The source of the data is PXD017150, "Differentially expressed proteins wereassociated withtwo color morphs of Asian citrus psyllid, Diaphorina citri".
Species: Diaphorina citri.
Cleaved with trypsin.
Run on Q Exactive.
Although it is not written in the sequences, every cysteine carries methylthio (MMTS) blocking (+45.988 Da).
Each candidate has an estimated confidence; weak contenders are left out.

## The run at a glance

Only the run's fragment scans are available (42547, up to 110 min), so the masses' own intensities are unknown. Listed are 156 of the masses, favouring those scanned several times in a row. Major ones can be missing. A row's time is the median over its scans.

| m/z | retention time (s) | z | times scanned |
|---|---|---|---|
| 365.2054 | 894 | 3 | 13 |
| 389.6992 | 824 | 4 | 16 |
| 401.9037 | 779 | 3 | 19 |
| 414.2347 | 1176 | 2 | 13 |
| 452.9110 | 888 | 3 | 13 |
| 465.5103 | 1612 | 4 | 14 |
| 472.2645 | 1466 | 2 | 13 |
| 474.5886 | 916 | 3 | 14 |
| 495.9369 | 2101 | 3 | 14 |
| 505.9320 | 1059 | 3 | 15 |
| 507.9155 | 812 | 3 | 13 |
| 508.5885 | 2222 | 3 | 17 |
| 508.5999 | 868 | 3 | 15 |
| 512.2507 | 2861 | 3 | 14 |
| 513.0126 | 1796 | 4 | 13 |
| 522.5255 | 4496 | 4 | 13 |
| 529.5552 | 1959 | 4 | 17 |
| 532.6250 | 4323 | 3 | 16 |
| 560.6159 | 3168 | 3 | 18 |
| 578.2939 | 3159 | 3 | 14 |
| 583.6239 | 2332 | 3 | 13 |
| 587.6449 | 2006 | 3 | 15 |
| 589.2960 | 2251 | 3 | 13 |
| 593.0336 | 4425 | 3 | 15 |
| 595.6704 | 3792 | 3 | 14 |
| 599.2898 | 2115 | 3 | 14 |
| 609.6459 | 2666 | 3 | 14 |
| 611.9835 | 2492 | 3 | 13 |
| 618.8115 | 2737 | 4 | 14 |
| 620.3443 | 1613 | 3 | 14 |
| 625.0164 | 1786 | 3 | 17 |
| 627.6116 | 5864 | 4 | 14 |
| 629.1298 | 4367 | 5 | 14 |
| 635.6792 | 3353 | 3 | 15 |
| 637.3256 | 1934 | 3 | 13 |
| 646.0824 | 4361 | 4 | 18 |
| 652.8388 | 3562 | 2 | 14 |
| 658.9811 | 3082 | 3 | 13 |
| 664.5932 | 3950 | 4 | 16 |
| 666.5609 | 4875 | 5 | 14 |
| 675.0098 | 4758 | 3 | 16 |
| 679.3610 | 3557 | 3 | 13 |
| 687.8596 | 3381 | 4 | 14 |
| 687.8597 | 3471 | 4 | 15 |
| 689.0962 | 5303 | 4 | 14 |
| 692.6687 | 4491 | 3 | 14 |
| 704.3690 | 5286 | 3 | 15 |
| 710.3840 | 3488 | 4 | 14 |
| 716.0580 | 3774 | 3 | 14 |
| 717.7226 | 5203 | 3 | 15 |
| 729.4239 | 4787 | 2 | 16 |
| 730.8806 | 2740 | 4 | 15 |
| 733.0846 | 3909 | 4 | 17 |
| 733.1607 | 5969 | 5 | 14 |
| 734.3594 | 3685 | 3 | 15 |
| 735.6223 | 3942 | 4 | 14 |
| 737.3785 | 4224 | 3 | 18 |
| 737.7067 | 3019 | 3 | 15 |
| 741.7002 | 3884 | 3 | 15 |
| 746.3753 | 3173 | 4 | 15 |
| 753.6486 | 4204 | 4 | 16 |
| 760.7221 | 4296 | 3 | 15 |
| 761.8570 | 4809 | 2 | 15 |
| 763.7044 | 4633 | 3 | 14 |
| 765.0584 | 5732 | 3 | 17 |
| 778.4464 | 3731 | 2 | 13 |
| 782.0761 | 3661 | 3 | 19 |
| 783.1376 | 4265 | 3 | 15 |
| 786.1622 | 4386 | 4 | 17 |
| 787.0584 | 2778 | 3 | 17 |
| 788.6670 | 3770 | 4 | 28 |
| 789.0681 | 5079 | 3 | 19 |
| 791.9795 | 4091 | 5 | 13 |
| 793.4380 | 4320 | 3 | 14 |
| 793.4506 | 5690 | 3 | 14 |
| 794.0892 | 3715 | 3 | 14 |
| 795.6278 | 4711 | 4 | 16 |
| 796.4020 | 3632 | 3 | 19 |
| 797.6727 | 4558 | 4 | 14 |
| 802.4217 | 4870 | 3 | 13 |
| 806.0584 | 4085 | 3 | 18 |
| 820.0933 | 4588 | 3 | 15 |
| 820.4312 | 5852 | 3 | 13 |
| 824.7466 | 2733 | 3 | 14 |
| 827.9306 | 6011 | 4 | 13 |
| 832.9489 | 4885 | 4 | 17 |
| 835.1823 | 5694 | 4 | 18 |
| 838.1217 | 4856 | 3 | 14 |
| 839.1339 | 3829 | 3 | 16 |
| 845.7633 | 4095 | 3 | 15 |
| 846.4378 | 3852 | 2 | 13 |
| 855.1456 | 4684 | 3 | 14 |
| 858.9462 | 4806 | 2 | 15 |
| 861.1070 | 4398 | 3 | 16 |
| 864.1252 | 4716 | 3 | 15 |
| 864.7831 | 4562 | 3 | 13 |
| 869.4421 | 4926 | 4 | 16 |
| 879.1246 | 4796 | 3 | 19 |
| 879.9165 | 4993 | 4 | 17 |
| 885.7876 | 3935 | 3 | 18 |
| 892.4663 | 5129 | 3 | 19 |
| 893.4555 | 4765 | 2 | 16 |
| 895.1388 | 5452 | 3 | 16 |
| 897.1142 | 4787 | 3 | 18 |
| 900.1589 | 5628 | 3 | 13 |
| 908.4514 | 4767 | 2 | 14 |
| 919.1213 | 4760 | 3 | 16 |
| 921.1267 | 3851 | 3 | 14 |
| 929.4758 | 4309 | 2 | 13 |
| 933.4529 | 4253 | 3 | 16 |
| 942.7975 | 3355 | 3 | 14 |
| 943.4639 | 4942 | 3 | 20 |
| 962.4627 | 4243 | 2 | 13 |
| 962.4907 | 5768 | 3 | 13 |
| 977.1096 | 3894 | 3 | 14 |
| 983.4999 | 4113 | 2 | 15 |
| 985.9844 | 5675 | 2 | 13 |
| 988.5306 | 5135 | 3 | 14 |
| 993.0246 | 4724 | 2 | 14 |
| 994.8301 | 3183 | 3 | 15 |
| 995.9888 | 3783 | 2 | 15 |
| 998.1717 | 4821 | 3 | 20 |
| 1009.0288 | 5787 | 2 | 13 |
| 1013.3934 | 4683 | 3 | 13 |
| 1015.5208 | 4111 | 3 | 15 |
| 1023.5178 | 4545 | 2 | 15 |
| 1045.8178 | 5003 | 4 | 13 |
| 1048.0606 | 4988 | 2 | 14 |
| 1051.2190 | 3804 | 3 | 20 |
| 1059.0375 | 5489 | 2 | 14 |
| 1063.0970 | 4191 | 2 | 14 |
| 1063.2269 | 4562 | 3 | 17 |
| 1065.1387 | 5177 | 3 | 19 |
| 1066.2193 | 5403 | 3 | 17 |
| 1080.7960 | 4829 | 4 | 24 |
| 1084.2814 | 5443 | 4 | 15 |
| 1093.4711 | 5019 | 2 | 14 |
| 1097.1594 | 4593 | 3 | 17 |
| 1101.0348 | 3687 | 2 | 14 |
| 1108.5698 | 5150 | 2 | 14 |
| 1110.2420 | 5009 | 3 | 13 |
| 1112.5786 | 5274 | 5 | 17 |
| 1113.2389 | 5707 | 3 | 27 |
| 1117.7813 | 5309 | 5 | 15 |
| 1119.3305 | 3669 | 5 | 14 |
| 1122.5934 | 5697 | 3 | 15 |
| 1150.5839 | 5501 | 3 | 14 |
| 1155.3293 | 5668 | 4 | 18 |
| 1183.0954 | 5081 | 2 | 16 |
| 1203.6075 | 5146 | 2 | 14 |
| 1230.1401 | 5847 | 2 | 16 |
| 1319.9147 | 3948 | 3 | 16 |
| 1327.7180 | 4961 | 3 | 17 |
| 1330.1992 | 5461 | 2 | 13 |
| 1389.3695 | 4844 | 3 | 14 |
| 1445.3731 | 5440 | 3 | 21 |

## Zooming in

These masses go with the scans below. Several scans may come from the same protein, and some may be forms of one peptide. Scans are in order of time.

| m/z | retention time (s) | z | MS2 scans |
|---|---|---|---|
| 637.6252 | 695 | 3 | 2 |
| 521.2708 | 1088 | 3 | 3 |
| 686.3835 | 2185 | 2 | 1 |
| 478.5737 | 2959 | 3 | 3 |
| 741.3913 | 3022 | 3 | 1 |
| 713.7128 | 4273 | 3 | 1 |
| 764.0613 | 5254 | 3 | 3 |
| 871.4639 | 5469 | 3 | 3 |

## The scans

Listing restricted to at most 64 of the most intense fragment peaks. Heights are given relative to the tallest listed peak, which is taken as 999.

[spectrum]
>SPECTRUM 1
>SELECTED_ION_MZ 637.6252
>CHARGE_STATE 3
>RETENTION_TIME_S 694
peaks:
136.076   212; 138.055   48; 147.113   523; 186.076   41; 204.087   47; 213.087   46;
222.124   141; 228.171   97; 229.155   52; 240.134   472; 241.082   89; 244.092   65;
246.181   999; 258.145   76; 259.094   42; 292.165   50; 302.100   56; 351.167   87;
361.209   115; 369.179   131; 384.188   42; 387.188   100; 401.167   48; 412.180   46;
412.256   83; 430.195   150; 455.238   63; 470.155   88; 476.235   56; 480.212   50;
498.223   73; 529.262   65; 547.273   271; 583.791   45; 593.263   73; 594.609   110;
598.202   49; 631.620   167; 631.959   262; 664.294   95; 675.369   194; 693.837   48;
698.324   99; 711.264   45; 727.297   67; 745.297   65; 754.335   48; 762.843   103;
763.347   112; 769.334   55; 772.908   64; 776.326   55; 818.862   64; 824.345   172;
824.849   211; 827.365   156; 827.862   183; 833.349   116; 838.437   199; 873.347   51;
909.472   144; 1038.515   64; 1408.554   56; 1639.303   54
Assignment: EKEENDQEAYKADDVK - 99%
From: Uncharacterized protein LOC103513571 (LOC103513571, A0A1S3D8H4)
Peak annotations:
m/z 147.113: y1
m/z 246.181: y2
m/z 361.209: y3
m/z 476.235: y4
m/z 547.273: y5
m/z 675.369: y6
m/z 838.437: y7
m/z 909.472: y8
m/z 455.238: y8 2+
m/z 1038.515: y9
m/z 583.791: y10 2+
m/z 698.324: y12 2+
m/z 762.843: y13 2+
m/z 827.365: y14 2+
m/z 594.609: y15 3+
m/z 258.145: b2
m/z 387.188: b3
m/z 745.297: b6
m/z 833.349: b14 2+
m/z 228.171: y2-H2O
m/z 229.155: y2-NH3
m/z 529.262: y5-H2O
m/z 754.335: y13-NH3 2+
m/z 818.862: y14-NH3 2+
m/z 240.134: b2-H2O
m/z 369.179: b3-H2O
m/z 498.223: b4-H2O
m/z 727.297: b6-H2O
m/z 824.345: b14-H2O 2+
m/z 631.620: p-H2O 3+
m/z 241.082: internal EE-H2O
m/z 244.092: internal EN
m/z 259.094: internal EE
m/z 292.165: internal YK
m/z 302.100: internal ADD
m/z 401.167: internal ADDV
m/z 430.195: internal KADD
m/z 136.076: imm. Y
m/z 631.959: p-H2O 3+ isotope
m/z 763.347: y13 2+ isotope
m/z 824.849: b14-H2O 2+ isotope
m/z 827.862: y14 2+ isotope

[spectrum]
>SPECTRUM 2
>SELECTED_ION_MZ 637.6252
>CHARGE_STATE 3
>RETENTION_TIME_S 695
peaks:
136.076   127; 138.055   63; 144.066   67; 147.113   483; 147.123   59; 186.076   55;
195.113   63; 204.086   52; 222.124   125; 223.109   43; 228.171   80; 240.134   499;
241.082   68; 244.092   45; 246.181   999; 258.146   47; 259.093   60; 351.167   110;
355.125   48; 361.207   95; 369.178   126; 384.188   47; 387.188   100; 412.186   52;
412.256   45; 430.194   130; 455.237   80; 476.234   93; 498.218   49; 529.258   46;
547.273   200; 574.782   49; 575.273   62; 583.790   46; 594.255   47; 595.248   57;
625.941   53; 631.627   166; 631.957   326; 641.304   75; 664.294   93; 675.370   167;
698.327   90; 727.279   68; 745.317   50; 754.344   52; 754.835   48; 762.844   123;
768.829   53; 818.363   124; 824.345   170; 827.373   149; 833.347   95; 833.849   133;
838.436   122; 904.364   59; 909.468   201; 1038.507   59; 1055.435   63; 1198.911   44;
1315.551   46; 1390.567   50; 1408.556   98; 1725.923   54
The same precursor as scan 1 and at about the same time. The peaks in common include scan 1's y7, y8, y8 2+, y9, y10 2+, y12 2+, y13 2+ and y14 2+.
Assignment: EKEENDQEAYKADDVK - 99%
From: Uncharacterized protein LOC103513571 (LOC103513571, A0A1S3D8H4)
Peak annotations:
m/z 147.113: y1
m/z 246.181: y2
m/z 361.207: y3
m/z 476.234: y4
m/z 547.273: y5
m/z 675.370: y6
m/z 838.436: y7
m/z 909.468: y8
m/z 455.237: y8 2+
m/z 1038.507: y9
m/z 583.790: y10 2+
m/z 641.304: y11 2+
m/z 698.327: y12 2+
m/z 762.844: y13 2+
m/z 827.373: y14 2+
m/z 258.146: b2
m/z 387.188: b3
m/z 833.347: b14 2+
m/z 228.171: y2-H2O
m/z 529.258: y5-H2O
m/z 574.782: y10-H2O 2+
m/z 575.273: y10-NH3 2+
m/z 818.363: y14-H2O 2+
m/z 240.134: b2-H2O
m/z 369.178: b3-H2O
m/z 498.218: b4-H2O
m/z 1055.435: b9-H2O
m/z 824.345: b14-H2O 2+
m/z 631.627: p-H2O 3+
m/z 631.957: p-NH3 3+
m/z 241.082: internal EE-H2O
m/z 244.092: internal EN
m/z 259.093: internal EE
m/z 430.194: internal KADD
m/z 136.076: imm. Y
m/z 833.849: b14 2+ isotope

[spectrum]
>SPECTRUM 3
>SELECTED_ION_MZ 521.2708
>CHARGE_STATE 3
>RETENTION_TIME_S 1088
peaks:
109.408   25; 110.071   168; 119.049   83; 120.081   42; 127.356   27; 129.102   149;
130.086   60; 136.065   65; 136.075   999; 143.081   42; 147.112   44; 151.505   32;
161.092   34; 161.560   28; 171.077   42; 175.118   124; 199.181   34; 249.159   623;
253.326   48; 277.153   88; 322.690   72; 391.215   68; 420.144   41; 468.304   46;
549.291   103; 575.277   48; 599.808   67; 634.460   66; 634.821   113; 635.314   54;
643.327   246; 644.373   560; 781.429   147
Assignment: YLSTTTNHPTGTLR - 90%
From: Uncharacterized protein LOC103523903 (LOC103523903, A0A1S3DU64)
Peak annotations:
m/z 175.118: y1
m/z 644.373: y6
m/z 322.690: y6 2+
m/z 781.429: y7
m/z 391.215: y7 2+
m/z 549.291: y10 2+
m/z 599.808: y11 2+
m/z 643.327: y12 2+
m/z 277.153: b2
m/z 634.821: y12-NH3 2+
m/z 249.159: a2
m/z 110.071: imm. H
m/z 136.075: imm. Y

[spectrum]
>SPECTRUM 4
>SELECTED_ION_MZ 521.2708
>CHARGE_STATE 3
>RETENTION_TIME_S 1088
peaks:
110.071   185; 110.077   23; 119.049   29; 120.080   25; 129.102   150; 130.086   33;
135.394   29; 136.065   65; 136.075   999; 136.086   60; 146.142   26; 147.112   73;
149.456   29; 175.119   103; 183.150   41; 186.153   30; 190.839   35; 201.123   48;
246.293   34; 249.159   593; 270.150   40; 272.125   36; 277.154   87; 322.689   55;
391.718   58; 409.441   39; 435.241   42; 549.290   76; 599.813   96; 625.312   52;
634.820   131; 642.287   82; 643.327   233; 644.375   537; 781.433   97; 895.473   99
The same precursor as scan 3 and at about the same time. Shared peaks include that scan's b2, y1, y6, y6 2+, y7, y10 2+, y11 2+ and y12 2+.
Assignment: YLSTTTNHPTGTLR - 99%
From: Uncharacterized protein LOC103523903 (LOC103523903, A0A1S3DU64)
Peak annotations:
m/z 175.119: y1
m/z 644.375: y6
m/z 322.689: y6 2+
m/z 781.433: y7
m/z 895.473: y8
m/z 549.290: y10 2+
m/z 599.813: y11 2+
m/z 643.327: y12 2+
m/z 277.154: b2
m/z 634.820: y12-NH3 2+
m/z 249.159: a2
m/z 201.123: internal LS
m/z 110.071: imm. H
m/z 136.075: imm. Y

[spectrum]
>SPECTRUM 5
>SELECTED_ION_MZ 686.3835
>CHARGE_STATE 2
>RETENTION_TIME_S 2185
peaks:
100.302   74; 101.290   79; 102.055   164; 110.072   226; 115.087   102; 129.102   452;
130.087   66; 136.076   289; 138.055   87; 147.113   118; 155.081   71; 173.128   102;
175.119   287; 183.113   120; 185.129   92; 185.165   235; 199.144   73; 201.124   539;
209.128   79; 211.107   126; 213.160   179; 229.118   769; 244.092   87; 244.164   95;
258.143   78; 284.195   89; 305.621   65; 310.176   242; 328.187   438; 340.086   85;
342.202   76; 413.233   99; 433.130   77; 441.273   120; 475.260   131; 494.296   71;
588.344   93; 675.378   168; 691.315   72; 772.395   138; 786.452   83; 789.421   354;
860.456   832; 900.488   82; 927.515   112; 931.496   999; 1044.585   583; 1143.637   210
Assignment: EVVLAANSINSVR - 99%
From: Uncharacterized protein LOC103523903 (LOC103523903, A0A1S3DU64)
Peak annotations:
m/z 175.119: y1
m/z 475.260: y4
m/z 588.344: y5
m/z 675.378: y6
m/z 789.421: y7
m/z 860.456: y8
m/z 931.496: y9
m/z 1044.585: y10
m/z 1143.637: y11
m/z 229.118: b2
m/z 328.187: b3
m/z 441.273: b4
m/z 772.395: y7-NH3
m/z 211.107: b2-H2O
m/z 310.176: b3-H2O
m/z 494.296: b5-H2O
m/z 102.055: a1
m/z 201.124: a2
m/z 185.129: internal LA
m/z 185.165: internal VL-CO
m/z 199.144: internal VV
m/z 213.160: internal VL
m/z 284.195: internal VLA

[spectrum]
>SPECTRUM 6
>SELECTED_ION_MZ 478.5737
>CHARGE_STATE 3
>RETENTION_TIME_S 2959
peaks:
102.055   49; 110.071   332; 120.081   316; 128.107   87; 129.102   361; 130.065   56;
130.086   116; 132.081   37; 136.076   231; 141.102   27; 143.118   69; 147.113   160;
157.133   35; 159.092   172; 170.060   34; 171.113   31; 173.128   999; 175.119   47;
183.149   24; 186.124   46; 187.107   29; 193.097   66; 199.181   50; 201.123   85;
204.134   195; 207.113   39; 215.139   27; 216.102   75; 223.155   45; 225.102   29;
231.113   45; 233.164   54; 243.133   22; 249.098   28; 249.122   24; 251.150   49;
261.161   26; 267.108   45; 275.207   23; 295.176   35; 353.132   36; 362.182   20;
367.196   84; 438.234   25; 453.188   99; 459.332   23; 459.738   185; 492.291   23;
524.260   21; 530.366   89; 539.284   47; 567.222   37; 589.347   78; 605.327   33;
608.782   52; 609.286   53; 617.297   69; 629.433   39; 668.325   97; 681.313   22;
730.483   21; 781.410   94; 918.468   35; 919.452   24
Assignment: SIWEHIETAYGK - 99%
From: Uncharacterized protein LOC103513571 (LOC103513571, A0A1S3D8H4)
Peak annotations:
m/z 147.113: y1
m/z 204.134: y2
m/z 367.196: y3
m/z 438.234: y4
m/z 539.284: y5
m/z 668.325: y6
m/z 781.410: y7
m/z 918.468: y8
m/z 459.738: y8 2+
m/z 524.260: y9 2+
m/z 617.297: y10 2+
m/z 201.123: b2
m/z 129.102: y1-H2O
m/z 130.086: y1-NH3
m/z 186.124: y2-H2O
m/z 187.107: y2-NH3
m/z 608.782: y10-NH3 2+
m/z 173.128: a2
m/z 215.139: internal IE-CO
m/z 223.155: internal HI-CO
m/z 243.133: internal IE
m/z 249.098: internal EH-H2O
m/z 251.150: internal HI
m/z 267.108: internal EH
m/z 453.188: internal WEH
m/z 102.055: imm. E
m/z 110.071: imm. H
m/z 136.076: imm. Y
m/z 159.092: imm. W
m/z 609.286: y10-NH3 2+ isotope

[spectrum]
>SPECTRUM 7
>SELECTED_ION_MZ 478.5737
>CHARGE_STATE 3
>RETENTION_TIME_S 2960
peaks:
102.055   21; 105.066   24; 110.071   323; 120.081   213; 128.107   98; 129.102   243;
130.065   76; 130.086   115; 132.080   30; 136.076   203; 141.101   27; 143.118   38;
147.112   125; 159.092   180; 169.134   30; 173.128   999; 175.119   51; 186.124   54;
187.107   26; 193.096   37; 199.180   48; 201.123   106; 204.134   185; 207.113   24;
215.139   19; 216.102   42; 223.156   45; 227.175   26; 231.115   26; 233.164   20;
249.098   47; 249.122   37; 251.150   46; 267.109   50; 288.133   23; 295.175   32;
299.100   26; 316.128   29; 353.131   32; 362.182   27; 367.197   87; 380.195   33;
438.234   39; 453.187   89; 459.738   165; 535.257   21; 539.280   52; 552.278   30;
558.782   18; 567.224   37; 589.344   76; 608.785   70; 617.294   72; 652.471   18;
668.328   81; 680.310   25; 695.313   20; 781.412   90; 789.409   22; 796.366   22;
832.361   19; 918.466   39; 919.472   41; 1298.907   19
The same precursor as scan 6 and at about the same time. The peaks in common include that scan's y3, y4, y5, y6, y7, y8, y8 2+ and y10 2+.
Assignment: SIWEHIETAYGK - 99%
From: Uncharacterized protein LOC103513571 (LOC103513571, A0A1S3D8H4)
Peak annotations:
m/z 147.112: y1
m/z 204.134: y2
m/z 367.197: y3
m/z 438.234: y4
m/z 539.280: y5
m/z 668.328: y6
m/z 781.412: y7
m/z 918.466: y8
m/z 459.738: y8 2+
m/z 617.294: y10 2+
m/z 201.123: b2
m/z 129.102: y1-H2O
m/z 130.086: y1-NH3
m/z 186.124: y2-H2O
m/z 187.107: y2-NH3
m/z 608.785: y10-NH3 2+
m/z 173.128: a2
m/z 223.156: internal HI-CO
m/z 249.098: internal EH-H2O
m/z 251.150: internal HI
m/z 267.109: internal EH
m/z 288.133: internal WE-CO
m/z 316.128: internal WE
m/z 362.182: internal EHI-H2O
m/z 380.195: internal EHI
m/z 453.187: internal WEH
m/z 102.055: imm. E
m/z 110.071: imm. H
m/z 136.076: imm. Y
m/z 159.092: imm. W
m/z 919.472: y8 isotope

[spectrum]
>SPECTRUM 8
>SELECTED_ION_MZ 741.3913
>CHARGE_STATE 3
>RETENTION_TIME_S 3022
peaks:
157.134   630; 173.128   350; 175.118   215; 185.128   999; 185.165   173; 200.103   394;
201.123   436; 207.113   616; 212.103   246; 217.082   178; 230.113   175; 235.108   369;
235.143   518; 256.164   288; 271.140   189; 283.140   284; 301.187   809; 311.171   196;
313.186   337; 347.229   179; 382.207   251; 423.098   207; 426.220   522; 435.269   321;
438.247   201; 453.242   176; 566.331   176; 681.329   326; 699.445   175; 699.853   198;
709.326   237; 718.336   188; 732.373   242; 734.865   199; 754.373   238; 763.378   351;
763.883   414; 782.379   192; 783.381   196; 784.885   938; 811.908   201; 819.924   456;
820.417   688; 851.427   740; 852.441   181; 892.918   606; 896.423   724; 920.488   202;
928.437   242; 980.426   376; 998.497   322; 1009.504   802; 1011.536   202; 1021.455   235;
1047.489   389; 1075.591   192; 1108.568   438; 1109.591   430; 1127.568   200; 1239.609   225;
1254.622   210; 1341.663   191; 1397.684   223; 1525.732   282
Assignment: LAAQTVIGAGTMVLNTQDHPGK - 99%
From: Pyrroline-5-carboxylate reductase (LOC103520577, A0A1S3DKT3)
Peak annotations:
m/z 301.187: y3
m/z 438.247: y4
m/z 681.329: y6
m/z 782.379: y7
m/z 896.423: y8
m/z 1009.504: y9
m/z 1108.568: y10
m/z 1239.609: y11
m/z 1397.684: y13
m/z 734.865: y14 2+
m/z 1525.732: y15
m/z 763.378: y15 2+
m/z 819.924: y16 2+
m/z 185.128: b2
m/z 256.164: b3
m/z 754.373: y15-H2O 2+
m/z 566.331: b6-H2O
m/z 157.134: a2
m/z 212.103: internal AGT-H2O
m/z 230.113: internal AGT
m/z 271.140: internal AAQ
m/z 763.883: y15 2+ isotope

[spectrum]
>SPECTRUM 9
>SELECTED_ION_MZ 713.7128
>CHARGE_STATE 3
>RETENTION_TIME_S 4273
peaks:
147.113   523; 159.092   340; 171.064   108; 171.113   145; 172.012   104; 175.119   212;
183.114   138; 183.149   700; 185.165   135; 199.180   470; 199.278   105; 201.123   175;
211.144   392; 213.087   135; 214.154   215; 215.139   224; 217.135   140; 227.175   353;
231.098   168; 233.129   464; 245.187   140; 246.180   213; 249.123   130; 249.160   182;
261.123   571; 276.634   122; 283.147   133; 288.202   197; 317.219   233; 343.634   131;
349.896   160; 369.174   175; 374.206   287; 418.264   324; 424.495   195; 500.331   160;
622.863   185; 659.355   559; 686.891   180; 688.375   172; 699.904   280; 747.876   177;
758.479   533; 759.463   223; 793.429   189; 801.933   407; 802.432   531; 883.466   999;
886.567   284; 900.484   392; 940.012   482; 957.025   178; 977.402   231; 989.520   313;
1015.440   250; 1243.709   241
Assignment: YPLYTEEEDIKNILTAVK - 99%
From: Uncharacterized protein LOC103523903 (LOC103523903, A0A1S3DU64)
Peak annotations:
m/z 147.113: y1
m/z 246.180: y2
m/z 317.219: y3
m/z 418.264: y4
m/z 758.479: y7
m/z 886.567: y8
m/z 500.331: y9 2+
m/z 1243.709: y11
m/z 686.891: y12 2+
m/z 801.933: y14 2+
m/z 883.466: y15 2+
m/z 940.012: y16 2+
m/z 659.355: y17 3+
m/z 261.123: b2
m/z 374.206: b3
m/z 201.123: y4-NH3 2+
m/z 793.429: y14-NH3 2+
m/z 233.129: a2
m/z 171.113: internal AV
m/z 183.149: internal PL-CO
m/z 199.180: internal IL-CO
m/z 211.144: internal PL
m/z 213.087: internal TE-H2O
m/z 215.139: internal LT
m/z 227.175: internal IL
m/z 231.098: internal TE
m/z 802.432: y14 2+ isotope

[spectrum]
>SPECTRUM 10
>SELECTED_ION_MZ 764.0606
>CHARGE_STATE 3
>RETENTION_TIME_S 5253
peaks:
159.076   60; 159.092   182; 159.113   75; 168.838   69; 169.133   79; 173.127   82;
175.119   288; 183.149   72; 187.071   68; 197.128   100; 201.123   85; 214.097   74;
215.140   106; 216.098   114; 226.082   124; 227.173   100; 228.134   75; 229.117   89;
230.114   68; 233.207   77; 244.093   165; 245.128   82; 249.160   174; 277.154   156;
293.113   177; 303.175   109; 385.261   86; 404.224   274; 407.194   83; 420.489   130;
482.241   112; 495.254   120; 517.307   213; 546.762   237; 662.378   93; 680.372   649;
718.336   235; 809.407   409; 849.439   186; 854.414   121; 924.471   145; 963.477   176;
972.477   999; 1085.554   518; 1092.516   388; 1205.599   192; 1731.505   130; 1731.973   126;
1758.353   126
Assignment: TPVSSYTINEIIYEYLTQR - 98%
From: Uncharacterized protein LOC103523903 (LOC103523903, A0A1S3DU64)
Peak annotations:
m/z 175.119: y1
m/z 303.175: y2
m/z 404.224: y3
m/z 517.307: y4
m/z 680.372: y5
m/z 809.407: y6
m/z 972.477: y7
m/z 1085.554: y8
m/z 849.439: b8
m/z 963.477: b9
m/z 1092.516: b10
m/z 1205.599: b11
m/z 718.336: b7-H2O
m/z 169.133: internal PV-CO
m/z 197.128: internal PV
m/z 215.140: internal TI
m/z 216.098: internal NE-CO
m/z 226.082: internal NE-H2O
m/z 227.173: internal II
m/z 228.134: internal IN
m/z 230.114: internal TQ
m/z 244.093: internal NE
m/z 249.160: internal IY-CO
m/z 277.154: internal IY
m/z 293.113: internal YE

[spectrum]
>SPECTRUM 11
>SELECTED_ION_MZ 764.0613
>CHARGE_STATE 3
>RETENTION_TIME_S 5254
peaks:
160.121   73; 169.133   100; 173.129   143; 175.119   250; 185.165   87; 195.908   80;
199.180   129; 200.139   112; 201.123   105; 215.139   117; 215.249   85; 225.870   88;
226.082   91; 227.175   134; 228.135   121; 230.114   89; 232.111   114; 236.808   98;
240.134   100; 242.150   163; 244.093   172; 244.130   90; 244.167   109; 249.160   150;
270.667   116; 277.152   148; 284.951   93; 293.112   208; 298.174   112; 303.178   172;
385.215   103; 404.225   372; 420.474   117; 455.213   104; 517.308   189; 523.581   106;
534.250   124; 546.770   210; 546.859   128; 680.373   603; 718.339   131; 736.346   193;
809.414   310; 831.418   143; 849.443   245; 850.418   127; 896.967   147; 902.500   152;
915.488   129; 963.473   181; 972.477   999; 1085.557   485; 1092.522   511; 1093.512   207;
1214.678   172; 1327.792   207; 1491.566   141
The same precursor as scan 10 and at about the same time. Recurring here: that scan's y1, y2, y3, y4, y5, y6, y7 and y8.
Assignment: TPVSSYTINEIIYEYLTQR - 99%
From: Uncharacterized protein LOC103523903 (LOC103523903, A0A1S3DU64)
Peak annotations:
m/z 175.119: y1
m/z 303.178: y2
m/z 404.225: y3
m/z 517.308: y4
m/z 680.373: y5
m/z 809.414: y6
m/z 972.477: y7
m/z 1085.557: y8
m/z 298.174: b3
m/z 736.346: b7
m/z 849.443: b8
m/z 963.473: b9
m/z 1092.522: b10
m/z 718.339: b7-H2O
m/z 831.418: b8-H2O
m/z 199.180: internal II-CO
m/z 200.139: internal IN-CO
m/z 215.139: internal TI
m/z 226.082: internal NE-H2O
m/z 227.175: internal II
m/z 228.135: internal IN
m/z 230.114: internal TQ
m/z 244.093: internal NE
m/z 249.160: internal IY-CO
m/z 277.152: internal IY
m/z 293.112: internal YE

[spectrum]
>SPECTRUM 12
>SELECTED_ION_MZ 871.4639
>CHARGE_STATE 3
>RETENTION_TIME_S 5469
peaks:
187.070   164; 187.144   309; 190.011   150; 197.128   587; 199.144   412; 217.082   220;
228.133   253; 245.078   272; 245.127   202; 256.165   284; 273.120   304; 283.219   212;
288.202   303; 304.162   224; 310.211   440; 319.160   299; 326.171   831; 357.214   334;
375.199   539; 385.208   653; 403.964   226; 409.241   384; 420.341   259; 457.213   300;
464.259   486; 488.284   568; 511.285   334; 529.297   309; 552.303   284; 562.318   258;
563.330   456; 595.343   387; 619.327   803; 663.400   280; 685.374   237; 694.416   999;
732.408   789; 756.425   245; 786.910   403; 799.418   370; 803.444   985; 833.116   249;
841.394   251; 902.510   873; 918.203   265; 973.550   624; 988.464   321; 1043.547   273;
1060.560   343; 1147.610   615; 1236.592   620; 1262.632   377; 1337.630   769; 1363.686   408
Assignment: VVGEPVIPVEMVTDSSAVALMLAER - 99%
From: Uncharacterized protein LOC103523903 (LOC103523903, A0A1S3DU64)
Peak annotations:
m/z 304.162: y2
m/z 375.199: y3
m/z 488.284: y4
m/z 619.327: y5
m/z 732.408: y6
m/z 803.444: y7
m/z 902.510: y8
m/z 973.550: y9
m/z 1147.610: y11
m/z 1262.632: y12
m/z 1363.686: y13
m/z 199.144: b2
m/z 256.165: b3
m/z 385.208: b4
m/z 694.416: b7
m/z 1043.547: y10-NH3
m/z 357.214: a4
m/z 187.070: internal GE
m/z 197.128: internal PV
m/z 217.082: internal TD
m/z 310.211: internal PVI
m/z 326.171: internal EPV
m/z 457.213: internal PVEM

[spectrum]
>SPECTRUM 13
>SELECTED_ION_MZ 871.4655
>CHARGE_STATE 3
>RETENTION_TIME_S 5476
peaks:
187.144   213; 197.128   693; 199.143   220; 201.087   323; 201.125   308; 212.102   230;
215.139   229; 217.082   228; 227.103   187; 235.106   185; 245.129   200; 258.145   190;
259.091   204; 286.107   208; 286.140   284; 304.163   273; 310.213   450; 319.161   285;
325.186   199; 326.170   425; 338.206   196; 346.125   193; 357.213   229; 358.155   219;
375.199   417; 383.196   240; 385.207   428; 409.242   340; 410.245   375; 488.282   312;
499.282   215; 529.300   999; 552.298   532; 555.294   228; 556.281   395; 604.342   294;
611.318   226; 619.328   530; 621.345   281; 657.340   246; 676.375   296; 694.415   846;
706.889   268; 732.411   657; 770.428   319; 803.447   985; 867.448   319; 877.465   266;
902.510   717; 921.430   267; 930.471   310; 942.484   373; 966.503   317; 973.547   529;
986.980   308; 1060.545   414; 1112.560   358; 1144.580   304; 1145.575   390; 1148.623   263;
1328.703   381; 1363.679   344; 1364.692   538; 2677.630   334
The same precursor as scan 12 and at about the same time. Recurring here: scan 12's y3, y4, y5, y6, y7, y8, y9 and y13.
Assignment: VVGEPVIPVEMVTDSSAVALMLAER - 99%
From: Uncharacterized protein LOC103523903 (LOC103523903, A0A1S3DU64)
Peak annotations:
m/z 304.163: y2
m/z 375.199: y3
m/z 488.282: y4
m/z 619.328: y5
m/z 732.411: y6
m/z 803.447: y7
m/z 902.510: y8
m/z 973.547: y9
m/z 1363.679: y13
m/z 199.143: b2
m/z 385.207: b4
m/z 694.415: b7
m/z 357.213: a4
m/z 258.145: internal SAV
m/z 286.140: internal VGE
m/z 310.213: internal PVI
m/z 326.170: internal EPV
m/z 383.196: internal VGEP
m/z 556.281: internal PVEMV
m/z 1364.692: y13 isotope

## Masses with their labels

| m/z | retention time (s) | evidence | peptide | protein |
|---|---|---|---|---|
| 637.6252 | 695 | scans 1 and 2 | EKEENDQEAYKADDVK | Uncharacterized protein LOC103513571 (A0A1S3D8H4) |
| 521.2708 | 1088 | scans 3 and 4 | YLSTTTNHPTGTLR | Uncharacterized protein LOC103523903 (A0A1S3DU64) |
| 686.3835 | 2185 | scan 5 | EVVLAANSINSVR | Uncharacterized protein LOC103523903 (A0A1S3DU64) |
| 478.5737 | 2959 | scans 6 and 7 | SIWEHIETAYGK | Uncharacterized protein LOC103513571 (A0A1S3D8H4) |
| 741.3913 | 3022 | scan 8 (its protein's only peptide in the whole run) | LAAQTVIGAGTMVLNTQDHPGK | Pyrroline-5-carboxylate reductase (A0A1S3DKT3) (rests on one peptide) |
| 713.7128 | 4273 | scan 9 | YPLYTEEEDIKNILTAVK | Uncharacterized protein LOC103523903 (A0A1S3DU64) |
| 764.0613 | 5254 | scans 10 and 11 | TPVSSYTINEIIYEYLTQR | Uncharacterized protein LOC103523903 (A0A1S3DU64) |
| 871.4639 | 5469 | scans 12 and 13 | VVGEPVIPVEMVTDSSAVALMLAER | Uncharacterized protein LOC103523903 (A0A1S3DU64) |

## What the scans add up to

- Scans 1, 2, 6 and 7: 2 peptides of Uncharacterized protein LOC103513571 (LOC103513571, A0A1S3D8H4). These scans cover residues 41-56 and 153-164 of its 214 residues.
- Scans 3, 4, 5, 9, 10, 11, 12 and 13: 5 peptides of Uncharacterized protein LOC103523903 (LOC103523903, A0A1S3DU64). These scans cover residues 216-228, 275-293, 391-408, 451-464 and 489-513 of its 541 residues.